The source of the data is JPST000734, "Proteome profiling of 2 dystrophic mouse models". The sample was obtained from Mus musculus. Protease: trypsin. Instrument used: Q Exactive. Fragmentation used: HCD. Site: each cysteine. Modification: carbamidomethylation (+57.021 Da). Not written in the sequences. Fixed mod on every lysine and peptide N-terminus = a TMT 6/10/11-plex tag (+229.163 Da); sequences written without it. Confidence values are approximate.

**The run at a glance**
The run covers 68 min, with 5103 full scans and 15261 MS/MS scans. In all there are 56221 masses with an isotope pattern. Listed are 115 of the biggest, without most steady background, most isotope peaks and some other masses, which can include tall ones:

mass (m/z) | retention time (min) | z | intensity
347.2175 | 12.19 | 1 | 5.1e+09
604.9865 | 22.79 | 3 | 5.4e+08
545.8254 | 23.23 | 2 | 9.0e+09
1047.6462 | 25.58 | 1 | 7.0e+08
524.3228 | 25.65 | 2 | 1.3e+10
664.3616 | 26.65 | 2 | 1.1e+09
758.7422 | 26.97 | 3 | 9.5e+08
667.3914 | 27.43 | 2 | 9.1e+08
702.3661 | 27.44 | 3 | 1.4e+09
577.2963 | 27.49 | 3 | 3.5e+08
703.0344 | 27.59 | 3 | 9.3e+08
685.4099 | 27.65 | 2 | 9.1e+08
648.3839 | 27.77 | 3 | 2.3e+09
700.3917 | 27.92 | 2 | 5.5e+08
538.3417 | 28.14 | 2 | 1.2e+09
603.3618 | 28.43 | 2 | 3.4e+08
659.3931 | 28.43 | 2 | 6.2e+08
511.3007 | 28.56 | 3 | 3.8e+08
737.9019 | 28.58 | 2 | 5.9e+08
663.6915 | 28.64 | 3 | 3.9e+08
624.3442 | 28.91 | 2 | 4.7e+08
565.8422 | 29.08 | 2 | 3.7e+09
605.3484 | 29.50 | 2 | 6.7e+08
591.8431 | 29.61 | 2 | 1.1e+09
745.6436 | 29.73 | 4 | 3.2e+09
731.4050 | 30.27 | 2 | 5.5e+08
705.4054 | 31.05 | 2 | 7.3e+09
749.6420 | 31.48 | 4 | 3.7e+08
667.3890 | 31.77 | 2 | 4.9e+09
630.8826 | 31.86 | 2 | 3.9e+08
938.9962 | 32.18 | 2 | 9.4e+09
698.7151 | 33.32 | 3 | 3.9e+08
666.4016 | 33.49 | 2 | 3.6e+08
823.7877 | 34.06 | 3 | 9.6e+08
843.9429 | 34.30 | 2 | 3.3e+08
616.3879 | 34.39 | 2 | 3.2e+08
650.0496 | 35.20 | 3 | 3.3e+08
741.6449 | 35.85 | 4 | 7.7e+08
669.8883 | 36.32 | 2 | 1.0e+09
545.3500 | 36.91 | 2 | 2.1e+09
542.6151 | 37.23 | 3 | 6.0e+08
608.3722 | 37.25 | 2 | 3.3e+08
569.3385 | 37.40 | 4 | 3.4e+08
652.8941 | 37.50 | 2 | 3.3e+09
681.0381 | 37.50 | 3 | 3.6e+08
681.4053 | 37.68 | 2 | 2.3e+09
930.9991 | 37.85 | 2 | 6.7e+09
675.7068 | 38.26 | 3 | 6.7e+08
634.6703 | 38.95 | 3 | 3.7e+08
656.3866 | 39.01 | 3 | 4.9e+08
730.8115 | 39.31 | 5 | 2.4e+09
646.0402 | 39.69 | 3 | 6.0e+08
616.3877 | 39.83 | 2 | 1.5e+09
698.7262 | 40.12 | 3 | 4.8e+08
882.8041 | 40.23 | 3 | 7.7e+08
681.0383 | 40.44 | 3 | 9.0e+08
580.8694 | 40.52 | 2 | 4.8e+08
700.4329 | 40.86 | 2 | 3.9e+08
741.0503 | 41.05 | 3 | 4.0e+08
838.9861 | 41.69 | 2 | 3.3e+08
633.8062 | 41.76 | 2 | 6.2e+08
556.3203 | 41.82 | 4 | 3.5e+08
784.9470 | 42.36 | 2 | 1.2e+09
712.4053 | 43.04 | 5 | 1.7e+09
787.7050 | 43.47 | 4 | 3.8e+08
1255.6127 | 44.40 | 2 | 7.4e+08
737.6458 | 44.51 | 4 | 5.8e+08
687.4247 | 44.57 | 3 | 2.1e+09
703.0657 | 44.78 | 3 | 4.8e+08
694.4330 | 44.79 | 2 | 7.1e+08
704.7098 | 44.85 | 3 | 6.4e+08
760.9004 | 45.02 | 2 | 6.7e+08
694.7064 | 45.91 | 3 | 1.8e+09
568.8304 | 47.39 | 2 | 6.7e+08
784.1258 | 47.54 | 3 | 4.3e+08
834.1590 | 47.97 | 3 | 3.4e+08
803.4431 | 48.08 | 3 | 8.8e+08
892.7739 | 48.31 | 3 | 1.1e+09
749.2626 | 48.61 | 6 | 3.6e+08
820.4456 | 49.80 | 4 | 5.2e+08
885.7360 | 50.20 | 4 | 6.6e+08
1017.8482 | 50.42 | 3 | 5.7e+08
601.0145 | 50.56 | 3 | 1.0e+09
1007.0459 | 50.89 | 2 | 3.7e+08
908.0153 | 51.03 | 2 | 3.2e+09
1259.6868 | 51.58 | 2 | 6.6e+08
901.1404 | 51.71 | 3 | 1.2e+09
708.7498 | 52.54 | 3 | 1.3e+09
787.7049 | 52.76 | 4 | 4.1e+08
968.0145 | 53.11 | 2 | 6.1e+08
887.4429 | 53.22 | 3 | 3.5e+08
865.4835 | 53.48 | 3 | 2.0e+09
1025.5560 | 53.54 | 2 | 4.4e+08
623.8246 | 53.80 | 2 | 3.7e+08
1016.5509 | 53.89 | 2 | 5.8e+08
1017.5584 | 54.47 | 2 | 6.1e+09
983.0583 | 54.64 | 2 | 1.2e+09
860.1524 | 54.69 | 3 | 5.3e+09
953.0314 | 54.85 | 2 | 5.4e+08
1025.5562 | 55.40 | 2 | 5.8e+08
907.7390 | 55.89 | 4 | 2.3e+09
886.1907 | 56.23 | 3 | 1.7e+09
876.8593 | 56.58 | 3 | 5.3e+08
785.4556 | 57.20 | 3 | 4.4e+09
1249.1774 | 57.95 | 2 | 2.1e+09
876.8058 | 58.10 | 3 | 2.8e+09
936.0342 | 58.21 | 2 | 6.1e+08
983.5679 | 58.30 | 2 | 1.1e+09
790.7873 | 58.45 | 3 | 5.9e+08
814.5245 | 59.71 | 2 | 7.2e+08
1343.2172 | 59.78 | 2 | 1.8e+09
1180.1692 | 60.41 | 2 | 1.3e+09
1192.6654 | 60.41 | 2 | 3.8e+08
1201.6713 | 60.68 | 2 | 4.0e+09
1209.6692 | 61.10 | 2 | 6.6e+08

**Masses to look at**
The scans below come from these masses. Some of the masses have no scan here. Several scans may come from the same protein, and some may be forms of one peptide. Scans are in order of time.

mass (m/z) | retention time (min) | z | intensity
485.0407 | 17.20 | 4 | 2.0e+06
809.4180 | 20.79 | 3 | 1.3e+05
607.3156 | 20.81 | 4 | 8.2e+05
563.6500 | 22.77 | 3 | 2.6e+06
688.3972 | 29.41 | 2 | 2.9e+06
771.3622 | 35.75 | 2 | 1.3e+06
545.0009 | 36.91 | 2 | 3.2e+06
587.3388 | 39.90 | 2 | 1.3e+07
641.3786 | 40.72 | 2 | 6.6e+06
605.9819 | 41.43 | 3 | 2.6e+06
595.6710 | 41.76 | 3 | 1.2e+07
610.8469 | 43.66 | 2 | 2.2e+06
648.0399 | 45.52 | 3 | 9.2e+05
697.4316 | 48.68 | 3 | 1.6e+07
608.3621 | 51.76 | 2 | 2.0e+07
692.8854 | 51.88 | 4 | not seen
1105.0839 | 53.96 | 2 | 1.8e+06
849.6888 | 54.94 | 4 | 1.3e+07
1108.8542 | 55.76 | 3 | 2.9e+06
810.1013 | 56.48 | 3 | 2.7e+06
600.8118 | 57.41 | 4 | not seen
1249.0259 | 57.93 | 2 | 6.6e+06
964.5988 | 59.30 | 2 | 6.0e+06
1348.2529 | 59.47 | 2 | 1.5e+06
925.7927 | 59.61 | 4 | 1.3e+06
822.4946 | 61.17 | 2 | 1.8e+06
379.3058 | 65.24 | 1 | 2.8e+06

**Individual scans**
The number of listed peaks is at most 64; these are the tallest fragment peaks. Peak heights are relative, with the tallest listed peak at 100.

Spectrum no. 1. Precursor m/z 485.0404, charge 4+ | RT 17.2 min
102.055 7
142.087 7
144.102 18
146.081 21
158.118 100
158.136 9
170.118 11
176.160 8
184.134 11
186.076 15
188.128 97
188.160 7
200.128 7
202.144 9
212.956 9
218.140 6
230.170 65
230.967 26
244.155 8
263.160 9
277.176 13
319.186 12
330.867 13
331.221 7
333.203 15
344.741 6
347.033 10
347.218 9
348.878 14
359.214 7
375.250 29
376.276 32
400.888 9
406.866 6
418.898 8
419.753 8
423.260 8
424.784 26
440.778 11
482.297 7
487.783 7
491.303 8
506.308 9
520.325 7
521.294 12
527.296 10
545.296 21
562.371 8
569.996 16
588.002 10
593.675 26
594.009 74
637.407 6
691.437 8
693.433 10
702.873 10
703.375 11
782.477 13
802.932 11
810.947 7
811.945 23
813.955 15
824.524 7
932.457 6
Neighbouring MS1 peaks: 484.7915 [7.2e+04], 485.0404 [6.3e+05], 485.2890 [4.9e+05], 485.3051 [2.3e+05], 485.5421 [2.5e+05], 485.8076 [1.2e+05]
Peptide call: EKEEDKDK (0.90)
Peak labels: {"230.170": "tag ion", "376.276": "y1", "424.784": "y3++", "545.296": "b5++", "521.294": "b7+++", "491.303": "y2", "423.260": "b3++", "359.214": "b1", "331.221": "a1", "487.783": "b4++", "102.055": "immonium E", "482.297": "y4++"}

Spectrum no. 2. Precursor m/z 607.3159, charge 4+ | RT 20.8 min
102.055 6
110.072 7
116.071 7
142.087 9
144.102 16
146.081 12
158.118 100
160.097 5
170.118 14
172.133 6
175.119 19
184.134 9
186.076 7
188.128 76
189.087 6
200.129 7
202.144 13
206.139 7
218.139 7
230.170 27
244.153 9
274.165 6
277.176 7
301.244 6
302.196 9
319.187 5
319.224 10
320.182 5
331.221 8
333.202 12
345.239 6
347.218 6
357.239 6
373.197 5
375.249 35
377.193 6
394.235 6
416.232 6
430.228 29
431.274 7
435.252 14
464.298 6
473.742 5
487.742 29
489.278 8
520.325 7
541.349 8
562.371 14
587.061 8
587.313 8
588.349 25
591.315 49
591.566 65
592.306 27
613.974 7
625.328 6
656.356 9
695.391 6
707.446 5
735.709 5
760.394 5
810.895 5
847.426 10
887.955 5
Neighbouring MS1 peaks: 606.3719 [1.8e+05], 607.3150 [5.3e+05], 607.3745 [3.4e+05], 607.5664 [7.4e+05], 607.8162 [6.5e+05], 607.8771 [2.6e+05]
Peptide call: TREGADDKM[Oxidation]TSGDVLSNR (0.90)
Peak labels: {"591.566": "precursor-CH4SO++++ isotope", "591.315": "precursor-CH4SO++++", "430.228": "b6++", "487.742": "b7++", "230.170": "tag ion", "588.349": "y5", "175.119": "y1", "847.426": "y8", "656.356": "b4-NH3", "489.278": "y4", "331.221": "b1", "102.055": "immonium E", "760.394": "y7"}

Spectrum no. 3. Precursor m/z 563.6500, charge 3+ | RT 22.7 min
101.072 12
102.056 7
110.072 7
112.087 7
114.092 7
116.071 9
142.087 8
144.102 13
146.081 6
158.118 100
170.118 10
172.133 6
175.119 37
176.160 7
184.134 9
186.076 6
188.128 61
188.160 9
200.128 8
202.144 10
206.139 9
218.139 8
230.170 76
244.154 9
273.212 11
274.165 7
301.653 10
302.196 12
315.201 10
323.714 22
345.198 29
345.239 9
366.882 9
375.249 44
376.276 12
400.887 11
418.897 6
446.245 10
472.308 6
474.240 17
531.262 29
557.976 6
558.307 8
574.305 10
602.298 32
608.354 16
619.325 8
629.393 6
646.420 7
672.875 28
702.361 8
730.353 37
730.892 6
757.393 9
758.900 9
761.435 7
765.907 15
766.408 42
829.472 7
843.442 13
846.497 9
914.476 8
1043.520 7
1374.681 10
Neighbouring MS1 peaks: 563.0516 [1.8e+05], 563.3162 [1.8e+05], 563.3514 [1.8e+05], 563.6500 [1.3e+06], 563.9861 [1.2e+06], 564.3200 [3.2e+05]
Peptide call: DEGAQLAENKR (0.99)
Peak labels: {"230.170": "tag ion", "730.353": "b5", "175.119": "y1", "602.298": "b4", "345.198": "b1", "531.262": "b3", "672.875": "y10++", "323.714": "y3++", "474.240": "b2", "608.354": "y9++", "843.442": "b6", "101.072": "immonium Q", "446.245": "a2", "315.201": "y3-NH3++", "574.305": "a4", "846.497": "y5", "558.307": "precursor-NH3+++ isotope", "702.361": "a5", "914.476": "b7", "102.056": "immonium E", "1043.520": "b8", "646.420": "y3", "112.087": "immonium R-NH3", "829.472": "y5-NH3", "629.393": "y3-NH3", "557.976": "precursor-NH3+++"}

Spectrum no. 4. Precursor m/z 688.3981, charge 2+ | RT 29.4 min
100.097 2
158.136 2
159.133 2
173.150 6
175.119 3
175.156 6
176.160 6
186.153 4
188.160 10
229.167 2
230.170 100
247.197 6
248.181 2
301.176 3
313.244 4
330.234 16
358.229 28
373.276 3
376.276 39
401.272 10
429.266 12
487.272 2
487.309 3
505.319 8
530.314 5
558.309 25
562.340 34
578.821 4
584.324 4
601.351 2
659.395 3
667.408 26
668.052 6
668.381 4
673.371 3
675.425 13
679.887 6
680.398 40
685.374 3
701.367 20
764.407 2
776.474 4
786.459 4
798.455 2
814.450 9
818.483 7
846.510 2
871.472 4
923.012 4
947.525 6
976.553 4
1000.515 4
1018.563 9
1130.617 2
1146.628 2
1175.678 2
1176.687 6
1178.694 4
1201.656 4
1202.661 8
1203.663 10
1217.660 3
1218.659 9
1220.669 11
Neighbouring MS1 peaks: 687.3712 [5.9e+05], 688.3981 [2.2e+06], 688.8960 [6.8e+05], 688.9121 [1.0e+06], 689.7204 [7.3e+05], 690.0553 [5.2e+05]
Peptide call: QAEE[Methyl]IGEK (0.90)
Peak labels: {"230.170": "tag ion", "376.276": "y1", "562.340": "y3", "358.229": "b1", "558.309": "b3", "701.367": "b4", "330.234": "a1", "675.425": "y4", "429.266": "b2", "401.272": "a2", "814.450": "b5", "1018.563": "y7", "505.319": "y2", "818.483": "y5", "679.887": "precursor-NH3++", "947.525": "y6", "530.314": "a3", "1000.515": "b7", "786.459": "a5", "871.472": "b6", "673.371": "a4", "487.309": "y2-H2O"}

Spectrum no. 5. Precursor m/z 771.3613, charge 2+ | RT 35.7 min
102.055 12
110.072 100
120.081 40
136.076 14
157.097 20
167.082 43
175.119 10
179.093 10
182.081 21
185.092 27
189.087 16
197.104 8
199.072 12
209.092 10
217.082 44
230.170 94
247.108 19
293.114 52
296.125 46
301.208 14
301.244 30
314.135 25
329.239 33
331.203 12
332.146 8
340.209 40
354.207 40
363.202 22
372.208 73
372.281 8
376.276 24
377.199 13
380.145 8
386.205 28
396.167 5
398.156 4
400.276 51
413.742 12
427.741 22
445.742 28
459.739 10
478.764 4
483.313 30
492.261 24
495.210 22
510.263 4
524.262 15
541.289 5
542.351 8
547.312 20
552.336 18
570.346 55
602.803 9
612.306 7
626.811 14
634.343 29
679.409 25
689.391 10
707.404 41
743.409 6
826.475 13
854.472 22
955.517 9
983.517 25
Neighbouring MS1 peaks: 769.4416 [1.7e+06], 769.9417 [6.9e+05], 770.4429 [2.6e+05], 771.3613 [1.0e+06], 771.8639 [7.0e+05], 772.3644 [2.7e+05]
Peptide call: VAM[Oxidation]SHFEPSEY (0.99)
Peak labels: {"110.072": "immonium H", "230.170": "tag ion", "570.346": "b4-CH4SO", "293.114": "y2-H2O", "400.276": "b2", "296.125": "int(EPS-H2O)", "707.404": "b5-CH4SO", "120.081": "immonium F", "329.239": "b1", "301.244": "a1", "483.313": "b3-CH4SO", "634.343": "b4", "386.205": "b5++", "983.517": "b7-CH4SO", "314.135": "int(EPS)", "495.210": "y4", "854.472": "b6-CH4SO", "182.081": "y1", "547.312": "b3", "524.262": "b7++", "136.076": "immonium Y", "377.199": "b5-H2O++", "102.055": "immonium E", "459.739": "b6++", "372.281": "a2", "380.145": "y3-H2O", "398.156": "y3"}

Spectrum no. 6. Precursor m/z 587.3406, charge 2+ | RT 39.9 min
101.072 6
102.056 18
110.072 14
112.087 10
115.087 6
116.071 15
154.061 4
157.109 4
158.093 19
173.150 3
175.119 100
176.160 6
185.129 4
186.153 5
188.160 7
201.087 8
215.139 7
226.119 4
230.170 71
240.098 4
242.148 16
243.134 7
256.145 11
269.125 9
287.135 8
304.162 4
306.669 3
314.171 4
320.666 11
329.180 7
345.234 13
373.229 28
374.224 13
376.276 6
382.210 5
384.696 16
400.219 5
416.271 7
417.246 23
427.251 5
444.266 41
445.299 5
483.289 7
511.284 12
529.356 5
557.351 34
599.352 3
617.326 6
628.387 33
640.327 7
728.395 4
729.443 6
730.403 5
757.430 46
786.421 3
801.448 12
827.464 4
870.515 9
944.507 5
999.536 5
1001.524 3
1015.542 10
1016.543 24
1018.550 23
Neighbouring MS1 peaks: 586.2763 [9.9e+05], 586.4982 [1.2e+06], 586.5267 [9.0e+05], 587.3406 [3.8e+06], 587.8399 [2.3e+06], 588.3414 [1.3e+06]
Peptide call: E[Methyl]AIAELER (0.90)
Peak labels: {"175.119": "y1", "230.170": "tag ion", "757.430": "b5", "444.266": "b2", "557.351": "b3", "628.387": "b4", "373.229": "b1", "417.246": "y3", "158.093": "y1-NH3", "102.056": "immonium E", "345.234": "a1", "801.448": "y7", "112.087": "immonium R-NH3", "870.515": "b6", "201.087": "int(AE)", "287.135": "y2-NH3", "243.134": "int(EL)", "215.139": "int(EL-CO)", "416.271": "a2", "617.326": "y5", "400.219": "y3-NH3", "529.356": "a3", "730.403": "y6", "314.171": "int(IAE)", "157.109": "y1-H2O", "185.129": "int(AI)", "304.162": "y2"}

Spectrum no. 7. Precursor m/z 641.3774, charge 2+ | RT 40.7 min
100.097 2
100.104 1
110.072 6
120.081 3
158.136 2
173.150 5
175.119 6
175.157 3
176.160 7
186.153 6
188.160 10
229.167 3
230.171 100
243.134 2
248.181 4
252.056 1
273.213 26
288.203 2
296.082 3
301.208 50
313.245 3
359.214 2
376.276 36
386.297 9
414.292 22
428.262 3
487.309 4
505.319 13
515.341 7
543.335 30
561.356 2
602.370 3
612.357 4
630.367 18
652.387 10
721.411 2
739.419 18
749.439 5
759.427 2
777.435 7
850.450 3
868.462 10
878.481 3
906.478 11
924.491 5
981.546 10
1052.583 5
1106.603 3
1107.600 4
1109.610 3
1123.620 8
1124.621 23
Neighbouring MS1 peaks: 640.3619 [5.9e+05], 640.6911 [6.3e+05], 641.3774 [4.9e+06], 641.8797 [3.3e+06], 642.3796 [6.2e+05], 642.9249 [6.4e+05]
Peptide call: ALESFEK (0.99)
Peak labels: {"230.171": "tag ion", "301.208": "b1", "376.276": "y1", "543.335": "b3", "273.213": "a1", "414.292": "b2", "739.419": "y4", "630.367": "b4", "505.319": "y2", "906.478": "b6", "981.546": "y6", "652.387": "y3", "868.462": "y5", "386.297": "a2", "777.435": "b5", "515.341": "a3", "749.439": "a5", "612.357": "b4-H2O", "487.309": "y2-H2O", "878.481": "a6", "850.450": "y5-H2O", "602.370": "a4", "120.081": "immonium F", "759.427": "b5-H2O", "721.411": "y4-H2O", "243.134": "int(LE)"}

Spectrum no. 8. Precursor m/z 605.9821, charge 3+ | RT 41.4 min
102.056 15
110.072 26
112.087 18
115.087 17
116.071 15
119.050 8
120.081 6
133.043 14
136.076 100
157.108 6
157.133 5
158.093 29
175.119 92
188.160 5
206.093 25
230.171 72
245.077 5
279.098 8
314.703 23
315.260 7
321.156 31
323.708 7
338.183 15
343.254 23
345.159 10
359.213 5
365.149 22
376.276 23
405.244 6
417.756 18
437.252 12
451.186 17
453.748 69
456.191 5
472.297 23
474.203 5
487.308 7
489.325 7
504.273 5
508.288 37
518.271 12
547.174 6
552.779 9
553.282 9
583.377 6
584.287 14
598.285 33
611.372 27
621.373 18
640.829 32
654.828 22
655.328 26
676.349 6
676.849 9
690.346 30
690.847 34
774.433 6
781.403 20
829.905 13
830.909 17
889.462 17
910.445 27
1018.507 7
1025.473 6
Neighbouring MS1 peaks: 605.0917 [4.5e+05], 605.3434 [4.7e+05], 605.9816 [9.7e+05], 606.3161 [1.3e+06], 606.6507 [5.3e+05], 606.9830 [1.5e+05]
Peptide call: LERYDECLAVYR (0.99)
Peak labels: {"136.076": "immonium Y", "175.119": "y1", "230.171": "tag ion", "453.748": "b5++", "508.288": "y4", "690.847": "b9++ isotope", "598.285": "b7++", "321.156": "y2-NH3", "690.346": "b9++", "158.093": "y1-NH3", "910.445": "y7", "611.372": "b3-NH3", "655.328": "b8++ isotope", "472.297": "b2", "314.703": "b3++", "343.254": "b1", "654.828": "b8++", "781.403": "y6", "621.373": "y5", "112.087": "immonium R-NH3", "889.462": "b5-NH3", "338.183": "y2", "102.056": "immonium E", "133.043": "immonium C(cam)", "518.271": "b6++", "437.252": "y3", "345.159": "int(CLA)", "279.098": "int(YD)", "1018.507": "b6-NH3", "315.260": "a1", "1025.473": "y8", "157.108": "y1-H2O", "774.433": "b4-NH3", "245.077": "int(DE)", "474.203": "int(ECLA)"}

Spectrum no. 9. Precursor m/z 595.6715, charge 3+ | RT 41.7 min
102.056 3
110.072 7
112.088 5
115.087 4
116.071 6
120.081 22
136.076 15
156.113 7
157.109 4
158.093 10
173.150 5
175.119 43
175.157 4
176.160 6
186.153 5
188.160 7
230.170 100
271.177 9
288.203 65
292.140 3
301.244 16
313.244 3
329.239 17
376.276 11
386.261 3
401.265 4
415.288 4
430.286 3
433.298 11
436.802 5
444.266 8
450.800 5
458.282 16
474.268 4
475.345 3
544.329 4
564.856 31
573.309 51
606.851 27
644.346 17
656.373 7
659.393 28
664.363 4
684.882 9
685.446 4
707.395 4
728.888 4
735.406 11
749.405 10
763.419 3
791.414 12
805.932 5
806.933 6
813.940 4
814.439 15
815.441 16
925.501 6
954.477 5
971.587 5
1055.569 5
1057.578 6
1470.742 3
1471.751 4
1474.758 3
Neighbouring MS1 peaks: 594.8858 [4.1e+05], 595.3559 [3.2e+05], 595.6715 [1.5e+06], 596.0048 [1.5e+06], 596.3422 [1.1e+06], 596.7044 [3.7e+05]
Peptide call: VEDAFYKGELR (0.99)
Peak labels: {"230.170": "tag ion", "288.203": "y2", "573.309": "b3", "175.119": "y1", "606.851": "y8++", "120.081": "immonium F", "644.346": "b4", "329.239": "b1", "458.282": "b2", "301.244": "a1", "136.076": "immonium Y", "791.414": "b5", "749.405": "b9++", "158.093": "y1-NH3", "271.177": "y2-NH3", "684.882": "b8++", "656.373": "b7++", "112.088": "immonium R-NH3", "954.477": "b6", "474.268": "y4", "664.363": "y9++", "707.395": "int(YKGE)", "728.888": "y10++", "415.288": "int(KG)", "544.329": "int(KGE)", "157.109": "y1-H2O", "102.056": "immonium E", "430.286": "a2", "763.419": "a5"}

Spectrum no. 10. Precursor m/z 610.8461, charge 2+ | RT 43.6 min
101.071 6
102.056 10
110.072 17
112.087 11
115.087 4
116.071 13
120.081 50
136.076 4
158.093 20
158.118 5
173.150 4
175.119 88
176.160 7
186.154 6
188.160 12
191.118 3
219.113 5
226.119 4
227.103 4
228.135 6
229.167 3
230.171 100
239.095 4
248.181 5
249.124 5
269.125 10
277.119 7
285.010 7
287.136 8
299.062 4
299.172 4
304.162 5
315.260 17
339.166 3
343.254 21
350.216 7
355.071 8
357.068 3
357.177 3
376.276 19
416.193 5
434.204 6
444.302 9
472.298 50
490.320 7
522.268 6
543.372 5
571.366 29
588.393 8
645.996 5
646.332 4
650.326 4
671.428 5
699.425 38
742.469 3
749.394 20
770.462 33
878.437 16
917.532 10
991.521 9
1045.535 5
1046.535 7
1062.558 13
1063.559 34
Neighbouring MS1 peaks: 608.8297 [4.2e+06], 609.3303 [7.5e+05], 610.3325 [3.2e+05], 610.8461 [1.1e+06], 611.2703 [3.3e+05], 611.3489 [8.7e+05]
Peptide call: LEVQAFER (0.99)
Peak labels: {"230.171": "tag ion", "175.119": "y1", "472.298": "b2", "120.081": "immonium F", "699.425": "b4", "770.462": "b5", "571.366": "b3", "343.254": "b1", "749.394": "y6", "158.093": "y1-NH3", "315.260": "a1", "878.437": "y7", "112.087": "immonium R-NH3", "102.056": "immonium E", "917.532": "b6", "444.302": "a2", "287.136": "y2-NH3", "277.119": "int(FE)", "101.071": "immonium Q", "228.135": "int(VQ)", "434.204": "y3-NH3", "522.268": "y4", "249.124": "int(FE-CO)", "219.113": "int(AF)", "543.372": "a3", "671.428": "a4", "304.162": "y2", "650.326": "y5", "299.172": "int(VQA)", "357.177": "int(EVQ)", "339.166": "int(EVQ-H2O)", "742.469": "a5", "191.118": "int(AF-CO)"}

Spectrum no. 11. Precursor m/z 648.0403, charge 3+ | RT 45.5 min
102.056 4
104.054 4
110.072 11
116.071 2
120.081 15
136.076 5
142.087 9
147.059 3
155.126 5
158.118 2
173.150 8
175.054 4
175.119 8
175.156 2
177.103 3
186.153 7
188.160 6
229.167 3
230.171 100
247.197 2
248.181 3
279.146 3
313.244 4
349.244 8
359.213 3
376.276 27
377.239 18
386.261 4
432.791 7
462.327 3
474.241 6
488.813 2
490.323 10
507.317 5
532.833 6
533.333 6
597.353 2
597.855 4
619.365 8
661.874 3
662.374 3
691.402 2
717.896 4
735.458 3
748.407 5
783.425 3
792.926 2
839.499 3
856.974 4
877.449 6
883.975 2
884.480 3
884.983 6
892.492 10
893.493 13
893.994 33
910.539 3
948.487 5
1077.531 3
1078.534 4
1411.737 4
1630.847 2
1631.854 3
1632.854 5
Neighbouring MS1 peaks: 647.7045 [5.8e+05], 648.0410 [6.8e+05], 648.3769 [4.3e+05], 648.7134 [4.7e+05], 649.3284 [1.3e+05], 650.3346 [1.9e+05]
Peptide call: FLEEEAEKMK selected as M+1 (0.99)
Peak labels: {"230.171": "tag ion", "376.276": "y1", "377.239": "b1", "120.081": "immonium F", "490.323": "b2", "349.244": "a1", "619.365": "b3", "432.791": "y3++", "877.449": "b5", "533.333": "y5++ isotope", "532.833": "y5++", "507.317": "y2", "748.407": "b4", "948.487": "b6", "597.855": "y6++ isotope", "717.896": "b8++", "102.056": "immonium E", "1078.534": "b7 isotope", "104.054": "immonium M", "783.425": "b9++", "661.874": "y7++", "662.374": "y7++ isotope", "1077.531": "b7", "462.327": "a2", "597.353": "y6++"}

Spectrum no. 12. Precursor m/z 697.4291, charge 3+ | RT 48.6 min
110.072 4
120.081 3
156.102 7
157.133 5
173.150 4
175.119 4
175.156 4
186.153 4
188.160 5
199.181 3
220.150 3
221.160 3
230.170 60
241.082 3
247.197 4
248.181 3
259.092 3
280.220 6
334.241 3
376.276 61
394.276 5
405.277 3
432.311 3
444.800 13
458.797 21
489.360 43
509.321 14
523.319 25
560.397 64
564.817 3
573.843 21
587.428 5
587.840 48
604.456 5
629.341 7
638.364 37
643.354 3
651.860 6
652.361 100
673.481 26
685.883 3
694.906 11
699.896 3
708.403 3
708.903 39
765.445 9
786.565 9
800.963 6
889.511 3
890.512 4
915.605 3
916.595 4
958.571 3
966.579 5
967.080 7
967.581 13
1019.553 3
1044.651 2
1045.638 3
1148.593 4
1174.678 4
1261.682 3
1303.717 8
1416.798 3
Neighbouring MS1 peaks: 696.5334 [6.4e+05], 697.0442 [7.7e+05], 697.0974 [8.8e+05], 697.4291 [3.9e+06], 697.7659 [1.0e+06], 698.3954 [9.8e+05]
Peptide call: no confident match

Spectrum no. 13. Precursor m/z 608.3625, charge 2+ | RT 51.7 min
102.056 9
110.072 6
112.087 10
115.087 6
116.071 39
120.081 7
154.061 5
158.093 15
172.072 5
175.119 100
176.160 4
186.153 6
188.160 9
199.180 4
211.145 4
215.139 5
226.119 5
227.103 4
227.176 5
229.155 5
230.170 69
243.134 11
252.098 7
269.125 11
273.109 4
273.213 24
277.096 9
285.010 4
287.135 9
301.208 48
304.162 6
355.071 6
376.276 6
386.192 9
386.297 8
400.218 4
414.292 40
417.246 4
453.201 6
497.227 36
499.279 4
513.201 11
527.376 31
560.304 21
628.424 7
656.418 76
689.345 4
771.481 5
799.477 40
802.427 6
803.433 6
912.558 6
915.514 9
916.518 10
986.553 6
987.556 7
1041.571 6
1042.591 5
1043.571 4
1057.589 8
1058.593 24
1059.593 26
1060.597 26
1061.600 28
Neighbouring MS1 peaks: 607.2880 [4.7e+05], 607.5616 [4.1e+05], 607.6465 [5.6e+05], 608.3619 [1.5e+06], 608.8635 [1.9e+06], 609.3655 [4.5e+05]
Peptide call: ALLEE[Methyl]IER (0.90)
Peak labels: {"175.119": "y1", "656.418": "b4", "230.170": "tag ion", "301.208": "b1", "799.477": "b5", "414.292": "b2", "527.376": "b3", "273.213": "a1", "560.304": "y4", "158.093": "y1-NH3", "243.134": "int(LE)", "112.087": "immonium R-NH3", "916.518": "y7 isotope", "102.056": "immonium E", "915.514": "y7", "386.192": "int(LEE[Methyl])", "287.135": "y2-NH3", "386.297": "a2", "628.424": "a4", "912.558": "b6", "304.162": "y2", "802.427": "y6", "215.139": "int(LE-CO)", "227.176": "int(LL)", "771.481": "a5", "689.345": "y5", "417.246": "y3", "499.279": "int(LLEE[Methyl])", "199.180": "int(LL-CO)", "273.109": "int(EE[Methyl])", "400.218": "y3-NH3"}

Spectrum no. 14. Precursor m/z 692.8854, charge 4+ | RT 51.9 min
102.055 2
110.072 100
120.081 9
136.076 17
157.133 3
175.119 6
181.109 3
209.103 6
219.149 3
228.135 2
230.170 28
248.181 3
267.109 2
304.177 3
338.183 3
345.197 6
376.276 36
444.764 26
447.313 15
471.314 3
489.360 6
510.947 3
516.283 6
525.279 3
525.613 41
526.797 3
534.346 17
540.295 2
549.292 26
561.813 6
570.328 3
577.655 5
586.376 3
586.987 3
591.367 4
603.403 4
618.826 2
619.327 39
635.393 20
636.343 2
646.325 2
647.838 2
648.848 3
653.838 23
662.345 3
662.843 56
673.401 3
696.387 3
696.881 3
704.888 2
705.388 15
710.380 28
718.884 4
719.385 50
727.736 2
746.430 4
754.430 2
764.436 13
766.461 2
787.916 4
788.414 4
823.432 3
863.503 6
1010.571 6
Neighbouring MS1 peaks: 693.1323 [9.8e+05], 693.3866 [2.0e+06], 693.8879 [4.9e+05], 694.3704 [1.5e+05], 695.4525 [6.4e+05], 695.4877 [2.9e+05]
Peptide call: DAKDYADSIHAIFVETSAK (0.99)
Peak labels: {"110.072": "immonium H", "662.843": "b8++", "719.385": "b9++", "525.613": "b10+++", "619.327": "b7++", "376.276": "y1", "710.380": "b9-H2O++", "230.170": "tag ion", "444.764": "b4++", "549.292": "b11+++", "653.838": "b8-H2O++", "635.393": "y4", "534.346": "y3", "136.076": "immonium Y", "447.313": "y2", "764.436": "y5", "120.081": "immonium F", "863.503": "y6", "209.103": "int(HA)", "1010.571": "y7", "561.813": "b6++", "345.197": "b1", "788.414": "b10++ isotope", "746.430": "y5-H2O", "787.916": "b10++", "586.987": "b12+++", "823.432": "b11++", "181.109": "int(HA-CO)", "338.183": "int(SIH)", "102.055": "immonium E"}

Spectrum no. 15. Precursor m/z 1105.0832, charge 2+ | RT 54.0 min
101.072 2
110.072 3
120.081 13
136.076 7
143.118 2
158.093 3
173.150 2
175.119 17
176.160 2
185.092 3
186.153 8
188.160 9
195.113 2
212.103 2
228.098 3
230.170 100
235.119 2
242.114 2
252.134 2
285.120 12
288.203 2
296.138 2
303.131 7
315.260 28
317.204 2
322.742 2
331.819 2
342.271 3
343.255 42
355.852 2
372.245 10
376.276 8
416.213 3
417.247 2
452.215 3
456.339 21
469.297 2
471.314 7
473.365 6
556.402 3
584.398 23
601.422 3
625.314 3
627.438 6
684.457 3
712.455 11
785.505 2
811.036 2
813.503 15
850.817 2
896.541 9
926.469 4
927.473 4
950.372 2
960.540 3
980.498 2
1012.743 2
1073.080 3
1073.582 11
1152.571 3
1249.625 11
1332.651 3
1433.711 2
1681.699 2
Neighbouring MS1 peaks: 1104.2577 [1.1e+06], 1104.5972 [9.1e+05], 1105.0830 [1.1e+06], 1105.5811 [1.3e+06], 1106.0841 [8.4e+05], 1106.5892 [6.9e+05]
Peptide call: ILQQTM[Oxidation]PPEQSFFLER (0.99)
Peak labels: {"230.170": "tag ion", "343.255": "b1", "315.260": "a1", "584.398": "b3", "456.339": "b2", "175.119": "y1", "813.503": "b5", "120.081": "immonium F", "712.455": "b4", "1249.625": "y10", "896.541": "b6-CH4SO", "927.473": "y7 isotope", "926.469": "y7", "1073.080": "precursor-CH4SO++", "556.402": "a3", "452.215": "int(PPEQ)", "1152.571": "y9", "158.093": "y1-NH3", "684.457": "a4", "625.314": "y10++", "960.540": "b6", "1433.711": "y12-CH4SO", "195.113": "int(PP)", "101.072": "immonium Q", "785.505": "a5", "417.247": "y3"}

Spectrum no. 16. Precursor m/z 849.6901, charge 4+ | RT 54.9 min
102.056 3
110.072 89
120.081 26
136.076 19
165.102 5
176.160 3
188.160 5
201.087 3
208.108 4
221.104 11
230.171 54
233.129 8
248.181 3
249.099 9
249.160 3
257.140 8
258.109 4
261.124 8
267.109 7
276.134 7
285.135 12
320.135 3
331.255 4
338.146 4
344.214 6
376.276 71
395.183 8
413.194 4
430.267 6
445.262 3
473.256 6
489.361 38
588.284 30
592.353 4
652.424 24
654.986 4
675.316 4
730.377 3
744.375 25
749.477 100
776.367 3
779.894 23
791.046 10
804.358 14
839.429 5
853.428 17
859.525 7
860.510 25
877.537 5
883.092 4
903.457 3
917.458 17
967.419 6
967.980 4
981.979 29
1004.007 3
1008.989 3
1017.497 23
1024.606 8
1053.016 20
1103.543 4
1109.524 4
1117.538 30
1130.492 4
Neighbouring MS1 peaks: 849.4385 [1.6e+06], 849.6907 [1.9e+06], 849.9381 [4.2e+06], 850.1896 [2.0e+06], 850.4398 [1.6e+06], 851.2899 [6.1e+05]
Peptide call: NEDSEYYKAFQEAAEHFQPYIK selected as M+1 (0.99)
Peak labels: {"749.477": "y4", "110.072": "immonium H", "376.276": "y1", "230.171": "tag ion", "489.361": "y2", "1117.538": "b15++", "588.284": "b3", "981.979": "b12++", "120.081": "immonium F", "860.510": "y5-NH3", "744.375": "b8++", "652.424": "y3", "779.894": "b9++", "1017.497": "b13++", "1053.016": "b14++", "136.076": "immonium Y", "917.458": "b11++", "853.428": "b10++", "804.358": "b5", "285.135": "int(HF)", "791.046": "b16+++", "249.099": "int(EH-H2O)", "233.129": "int(PY-CO)", "1024.606": "y6", "257.140": "int(HF-CO)", "261.124": "int(PY)", "267.109": "int(EH)", "276.134": "int(FQ)", "473.256": "b2", "344.214": "b1", "967.419": "b6", "877.537": "y5", "338.146": "int(AEH)", "258.109": "int(QE)", "675.316": "b4", "413.194": "int(HFQ)", "1130.492": "b7", "776.367": "a5", "445.262": "a2", "201.087": "int(EA)", "320.135": "int(AEH-H2O)", "1008.989": "b13-NH3++", "102.056": "immonium E"}

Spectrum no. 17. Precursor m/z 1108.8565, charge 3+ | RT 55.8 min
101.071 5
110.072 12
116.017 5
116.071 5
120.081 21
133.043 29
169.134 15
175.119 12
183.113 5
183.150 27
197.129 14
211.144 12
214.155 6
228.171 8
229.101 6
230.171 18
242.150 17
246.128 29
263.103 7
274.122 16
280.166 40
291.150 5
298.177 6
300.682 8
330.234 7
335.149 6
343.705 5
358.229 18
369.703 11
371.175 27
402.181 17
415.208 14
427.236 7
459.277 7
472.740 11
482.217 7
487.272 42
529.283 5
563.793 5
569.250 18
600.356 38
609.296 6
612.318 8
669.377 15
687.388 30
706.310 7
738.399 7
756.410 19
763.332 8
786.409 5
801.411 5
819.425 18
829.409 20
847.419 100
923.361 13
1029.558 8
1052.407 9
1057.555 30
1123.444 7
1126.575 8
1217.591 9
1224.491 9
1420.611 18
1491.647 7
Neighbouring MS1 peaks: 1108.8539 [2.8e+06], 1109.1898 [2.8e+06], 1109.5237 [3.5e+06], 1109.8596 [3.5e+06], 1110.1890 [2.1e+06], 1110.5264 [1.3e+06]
Peptide call: QELSCPLCLQLFDAPVTAECGHSFCR (0.99)
Peak labels: {"847.419": "b5", "487.272": "b2", "280.166": "int(PVT-H2O)", "600.356": "b3", "1057.555": "b7", "687.388": "b4", "246.128": "int(LC-CO)", "133.043": "immonium C(cam)", "371.175": "int(CPL)", "183.150": "int(PL-CO)", "120.081": "immonium F", "829.409": "b5-H2O", "230.171": "tag ion", "819.425": "a5", "569.250": "y4", "358.229": "b1", "1420.611": "y12", "402.181": "int(CLQ)", "242.150": "int(LQ)", "274.122": "int(LC)", "169.134": "int(PV-CO)", "669.377": "b4-H2O", "197.129": "int(PV)", "923.361": "y7", "110.072": "immonium H", "175.119": "y1", "211.144": "int(PL)", "1224.491": "y10", "1217.591": "b8", "1052.407": "y8", "763.332": "y6", "1029.558": "a7", "612.318": "int(PLCLQ)", "1123.444": "y9", "263.103": "int(FD)", "482.217": "y3", "706.310": "y5", "459.277": "a2", "330.234": "a1", "1491.647": "y13", "214.155": "int(LQ-CO)", "298.177": "int(PVT)", "335.149": "y2", "101.071": "immonium Q"}

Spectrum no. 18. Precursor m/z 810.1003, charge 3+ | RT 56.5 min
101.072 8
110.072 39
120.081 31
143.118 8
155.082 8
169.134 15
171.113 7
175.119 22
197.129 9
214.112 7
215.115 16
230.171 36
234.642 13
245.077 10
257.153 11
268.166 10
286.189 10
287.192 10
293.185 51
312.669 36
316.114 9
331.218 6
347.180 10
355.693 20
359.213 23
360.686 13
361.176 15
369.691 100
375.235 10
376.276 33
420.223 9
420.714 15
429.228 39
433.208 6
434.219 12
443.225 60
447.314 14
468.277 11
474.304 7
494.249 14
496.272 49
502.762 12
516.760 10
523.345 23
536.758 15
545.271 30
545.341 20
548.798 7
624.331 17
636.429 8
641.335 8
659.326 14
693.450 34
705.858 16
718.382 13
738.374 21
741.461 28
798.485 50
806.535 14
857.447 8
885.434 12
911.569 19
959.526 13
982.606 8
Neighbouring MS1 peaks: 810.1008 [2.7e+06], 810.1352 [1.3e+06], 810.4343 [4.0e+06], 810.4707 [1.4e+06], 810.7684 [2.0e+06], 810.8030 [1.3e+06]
Peptide call: EHQNFFGLDEALGPVAVSLR (0.99)
Peak labels: {"369.691": "b4++", "443.225": "b5++", "798.485": "y8", "496.272": "b2", "110.072": "immonium H", "312.669": "b3++", "230.171": "tag ion", "120.081": "immonium F", "545.271": "b7++", "741.461": "y7", "359.213": "b1", "175.119": "y1", "738.374": "b4", "545.341": "y5", "911.569": "y9", "624.331": "b3", "536.758": "b7-NH3++", "169.134": "int(PV-CO)", "361.176": "b4-NH3++", "659.326": "b9++", "360.686": "b4-H2O++", "885.434": "b5", "434.219": "b5-H2O++", "468.277": "a2", "375.235": "y3", "268.166": "int(LGP)", "245.077": "int(DE)", "516.760": "b6++", "316.114": "int(DEA)", "197.129": "int(PV)", "155.082": "int(GP)", "857.447": "a5", "101.072": "immonium Q", "982.606": "y10", "143.118": "int(GL-CO)", "474.304": "y4", "171.113": "int(GL)", "433.208": "int(FGLD)", "331.218": "a1"}

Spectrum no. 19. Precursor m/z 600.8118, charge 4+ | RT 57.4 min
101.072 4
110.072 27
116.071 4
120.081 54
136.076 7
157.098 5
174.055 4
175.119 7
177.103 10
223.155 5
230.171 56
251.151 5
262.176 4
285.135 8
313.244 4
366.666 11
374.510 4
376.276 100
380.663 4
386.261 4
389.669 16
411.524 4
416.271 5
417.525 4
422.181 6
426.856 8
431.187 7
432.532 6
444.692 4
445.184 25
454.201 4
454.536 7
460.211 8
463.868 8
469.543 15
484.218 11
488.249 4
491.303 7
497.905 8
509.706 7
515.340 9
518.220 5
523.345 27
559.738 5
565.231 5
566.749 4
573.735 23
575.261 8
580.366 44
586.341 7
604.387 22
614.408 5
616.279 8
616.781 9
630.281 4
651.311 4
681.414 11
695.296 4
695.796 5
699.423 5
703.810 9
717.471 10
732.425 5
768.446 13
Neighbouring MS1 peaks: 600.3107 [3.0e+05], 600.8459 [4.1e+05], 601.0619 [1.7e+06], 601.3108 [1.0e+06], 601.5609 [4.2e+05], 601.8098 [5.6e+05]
Peptide call: not identified

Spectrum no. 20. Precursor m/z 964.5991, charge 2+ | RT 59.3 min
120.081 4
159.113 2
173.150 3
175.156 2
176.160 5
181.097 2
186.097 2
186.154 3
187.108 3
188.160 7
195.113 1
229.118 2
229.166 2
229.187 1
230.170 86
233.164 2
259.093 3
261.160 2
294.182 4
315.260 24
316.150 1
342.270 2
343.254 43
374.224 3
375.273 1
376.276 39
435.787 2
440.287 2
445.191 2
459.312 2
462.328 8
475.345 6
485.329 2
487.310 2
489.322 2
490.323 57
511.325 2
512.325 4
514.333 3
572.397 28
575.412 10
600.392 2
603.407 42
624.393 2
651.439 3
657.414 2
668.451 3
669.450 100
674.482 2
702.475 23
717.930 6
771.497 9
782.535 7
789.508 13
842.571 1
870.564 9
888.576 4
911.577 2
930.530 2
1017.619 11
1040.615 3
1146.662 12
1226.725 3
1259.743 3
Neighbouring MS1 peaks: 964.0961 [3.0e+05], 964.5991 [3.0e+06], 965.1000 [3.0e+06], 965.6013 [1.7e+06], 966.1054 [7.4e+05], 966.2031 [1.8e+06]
Peptide call: IFIVSVEELPPVK (0.99)
Peak labels: {"669.450": "y4", "230.170": "tag ion", "490.323": "b2", "343.254": "b1", "603.407": "b3", "376.276": "y1", "572.397": "y3", "315.260": "a1", "702.475": "b4", "789.508": "b5", "1146.662": "b8", "1017.619": "b7", "575.412": "a3", "771.497": "b5-H2O", "870.564": "b6-H2O", "462.328": "a2", "782.535": "y5", "475.345": "y2", "120.081": "immonium F", "888.576": "b6", "294.182": "int(PPV)", "259.093": "int(EE)", "651.439": "y4-H2O", "1259.743": "b9", "1040.615": "y7", "187.108": "int(VS)", "1226.725": "y9", "233.164": "int(FI-CO)", "674.482": "a4", "159.113": "int(VS-CO)", "445.191": "int(SVEE)", "261.160": "int(FI)", "229.118": "int(VE)", "911.577": "y6", "316.150": "int(SVE)", "195.113": "int(PP)"}

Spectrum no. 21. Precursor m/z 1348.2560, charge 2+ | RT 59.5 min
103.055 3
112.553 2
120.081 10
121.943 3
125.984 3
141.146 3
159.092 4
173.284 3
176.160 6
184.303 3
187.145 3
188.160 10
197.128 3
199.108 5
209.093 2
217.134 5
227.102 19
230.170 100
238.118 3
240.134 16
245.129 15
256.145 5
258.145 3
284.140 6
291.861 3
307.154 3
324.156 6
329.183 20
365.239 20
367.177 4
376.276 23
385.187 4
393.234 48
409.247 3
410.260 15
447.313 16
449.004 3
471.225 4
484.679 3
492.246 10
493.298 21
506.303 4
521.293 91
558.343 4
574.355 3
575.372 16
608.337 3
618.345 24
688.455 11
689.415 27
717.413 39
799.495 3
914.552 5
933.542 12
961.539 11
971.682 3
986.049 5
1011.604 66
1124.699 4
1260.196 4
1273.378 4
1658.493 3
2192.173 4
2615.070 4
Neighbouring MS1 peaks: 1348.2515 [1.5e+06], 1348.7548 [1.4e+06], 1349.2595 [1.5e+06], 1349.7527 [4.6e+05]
Peptide call: YQPVPFPEPWTLPPEIQAK (0.99)
Peak labels: {"230.170": "tag ion", "521.293": "b2", "1011.604": "y7", "393.234": "b1", "717.413": "b4", "689.415": "a4", "618.345": "b3", "376.276": "y1", "493.298": "a2", "365.239": "a1", "227.102": "int(PE)", "447.313": "y2", "575.372": "y3", "245.129": "int(PF)", "933.542": "a6", "961.539": "b6", "688.455": "y4", "120.081": "immonium F", "284.140": "int(PW)", "324.156": "int(PEP)", "199.108": "int(PE-CO)", "256.145": "int(PW-CO)", "914.552": "y6", "217.134": "int(PF-CO)", "558.343": "y3-NH3", "159.092": "immonium W", "385.187": "int(PWT)", "471.225": "int(PFPE)", "367.177": "int(PWT-H2O)", "1124.699": "y8", "197.128": "int(PV)", "799.495": "y5-H2O", "409.247": "int(TLPP)", "209.093": "int(PE-H2O)"}

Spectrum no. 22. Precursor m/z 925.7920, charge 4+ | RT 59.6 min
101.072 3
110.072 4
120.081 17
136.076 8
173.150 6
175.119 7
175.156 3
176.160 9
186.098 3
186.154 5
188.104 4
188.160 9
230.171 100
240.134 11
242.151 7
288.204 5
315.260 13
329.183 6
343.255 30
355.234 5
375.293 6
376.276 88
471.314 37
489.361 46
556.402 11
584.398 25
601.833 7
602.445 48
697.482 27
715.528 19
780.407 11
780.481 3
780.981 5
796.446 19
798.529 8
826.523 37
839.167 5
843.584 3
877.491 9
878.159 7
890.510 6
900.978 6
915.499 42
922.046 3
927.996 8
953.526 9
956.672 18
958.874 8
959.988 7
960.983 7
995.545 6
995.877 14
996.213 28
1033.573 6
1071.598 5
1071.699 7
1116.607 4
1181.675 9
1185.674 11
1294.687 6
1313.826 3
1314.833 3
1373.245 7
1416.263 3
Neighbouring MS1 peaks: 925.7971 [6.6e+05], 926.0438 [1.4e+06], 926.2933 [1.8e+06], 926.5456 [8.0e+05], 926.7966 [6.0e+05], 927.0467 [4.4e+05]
Peptide call: no confident match

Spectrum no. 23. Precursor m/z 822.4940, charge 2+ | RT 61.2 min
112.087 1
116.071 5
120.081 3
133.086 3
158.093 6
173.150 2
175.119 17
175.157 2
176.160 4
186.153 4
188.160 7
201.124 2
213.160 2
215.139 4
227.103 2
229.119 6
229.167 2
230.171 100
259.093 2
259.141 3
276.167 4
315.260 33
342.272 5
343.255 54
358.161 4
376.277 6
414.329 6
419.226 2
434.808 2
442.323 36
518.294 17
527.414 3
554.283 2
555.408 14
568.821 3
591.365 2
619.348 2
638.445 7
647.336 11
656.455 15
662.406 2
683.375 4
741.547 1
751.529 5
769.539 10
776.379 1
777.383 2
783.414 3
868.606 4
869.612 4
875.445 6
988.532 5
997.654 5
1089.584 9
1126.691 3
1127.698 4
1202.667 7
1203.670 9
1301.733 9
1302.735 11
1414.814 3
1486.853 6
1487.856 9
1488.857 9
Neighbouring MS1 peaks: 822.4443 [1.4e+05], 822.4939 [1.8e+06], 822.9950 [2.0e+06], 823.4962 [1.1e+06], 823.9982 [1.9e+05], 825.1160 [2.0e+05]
Peptide call: IVITIVEEVE[Methyl]TR (0.90)
Peak labels: {"230.171": "tag ion", "343.255": "b1", "442.323": "b2", "315.260": "a1", "175.119": "y1", "518.294": "y4", "656.455": "b4", "555.408": "b3", "647.336": "y5", "1302.735": "y11 isotope", "769.539": "b5", "1301.733": "y11", "1089.584": "y9", "1203.670": "y10 isotope", "638.445": "b4-H2O", "1202.667": "y10", "229.119": "int(VE)", "414.329": "a2", "875.445": "y7", "158.093": "y1-NH3", "751.529": "b5-H2O", "988.532": "y8", "997.654": "b7", "215.139": "int(IT)", "869.612": "b6 isotope", "868.606": "b6", "358.161": "int(VEE)", "276.167": "y2", "259.141": "y2-NH3", "1126.691": "b8", "527.414": "a3", "201.124": "int(VE-CO)", "419.226": "y3", "259.093": "int(EE)", "213.160": "int(VI)", "112.087": "immonium R-NH3", "741.547": "a5", "776.379": "y6"}

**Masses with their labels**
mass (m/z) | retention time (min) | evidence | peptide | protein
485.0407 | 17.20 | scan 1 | EKEEDKDK | Psmd2
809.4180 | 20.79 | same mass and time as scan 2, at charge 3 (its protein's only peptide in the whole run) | TREGADDKM[Oxidation]TSGDVLSNR | Bpnt2 (rests on one peptide)
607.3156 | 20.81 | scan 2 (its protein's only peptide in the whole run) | TREGADDKM[Oxidation]TSGDVLSNR | Bpnt2 (rests on one peptide)
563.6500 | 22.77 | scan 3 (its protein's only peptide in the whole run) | DEGAQLAENKR | Ttc33 (rests on one peptide)
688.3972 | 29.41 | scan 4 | QAEE[Methyl]IGEK | Plec
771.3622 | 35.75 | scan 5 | VAM[Oxidation]SHFEPSEY | Aco2
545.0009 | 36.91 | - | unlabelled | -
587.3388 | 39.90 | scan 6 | E[Methyl]AIAELER | Plec
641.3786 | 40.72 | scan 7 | ALESFEK | Rapsn
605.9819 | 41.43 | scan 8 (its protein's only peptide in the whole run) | LERYDECLAVYR | Srp72 (rests on one peptide)
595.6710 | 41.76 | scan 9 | VEDAFYKGELR | Mtres1
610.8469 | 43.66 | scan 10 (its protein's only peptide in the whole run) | LEVQAFER | Casq2 (rests on one peptide)
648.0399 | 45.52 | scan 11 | FLEEEAEKMK selected as M+1 | Plec
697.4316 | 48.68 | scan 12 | unlabelled | -
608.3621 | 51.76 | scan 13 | ALLEE[Methyl]IER | Plec (or a close relative)
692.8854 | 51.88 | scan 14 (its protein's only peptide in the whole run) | DAKDYADSIHAIFVETSAK | Rab22a (rests on one peptide)
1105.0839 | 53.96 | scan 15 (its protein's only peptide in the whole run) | ILQQTM[Oxidation]PPEQSFFLER | Mgme1 (rests on one peptide)
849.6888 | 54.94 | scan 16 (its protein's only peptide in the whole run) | NEDSEYYKAFQEAAEHFQPYIK selected as M+1 | Casq2 (rests on one peptide)
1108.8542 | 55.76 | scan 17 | QELSCPLCLQLFDAPVTAECGHSFCR | Trim72
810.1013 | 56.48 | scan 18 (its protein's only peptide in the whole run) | EHQNFFGLDEALGPVAVSLR | Sipa1 (rests on one peptide)
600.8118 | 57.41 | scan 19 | unlabelled | -
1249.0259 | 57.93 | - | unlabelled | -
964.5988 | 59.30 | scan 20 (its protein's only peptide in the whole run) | IFIVSVEELPPVK | Obsl1 (rests on one peptide)
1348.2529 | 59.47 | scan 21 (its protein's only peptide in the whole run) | YQPVPFPEPWTLPPEIQAK | Lmo7 (rests on one peptide)
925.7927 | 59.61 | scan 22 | unlabelled | -
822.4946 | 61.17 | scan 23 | IVITIVEEVE[Methyl]TR | Plec
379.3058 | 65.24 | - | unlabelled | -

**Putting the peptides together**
- Scans 4, 6, 11, 13 and 23: 5 peptides of Plectin (Plec, Q9QXS1). These scans cover residues 1398-1405, 2410-2419, 2554-2561, 2595-2602 and 3431-3442 of its 4691 residues. 1 of the peptides could also come from a close relative.
- Scans 10 and 16: 2 peptides of Calsequestrin-2 (Casq2, O09161). These scans cover residues 153-160 and 173-194 of its 415 residues.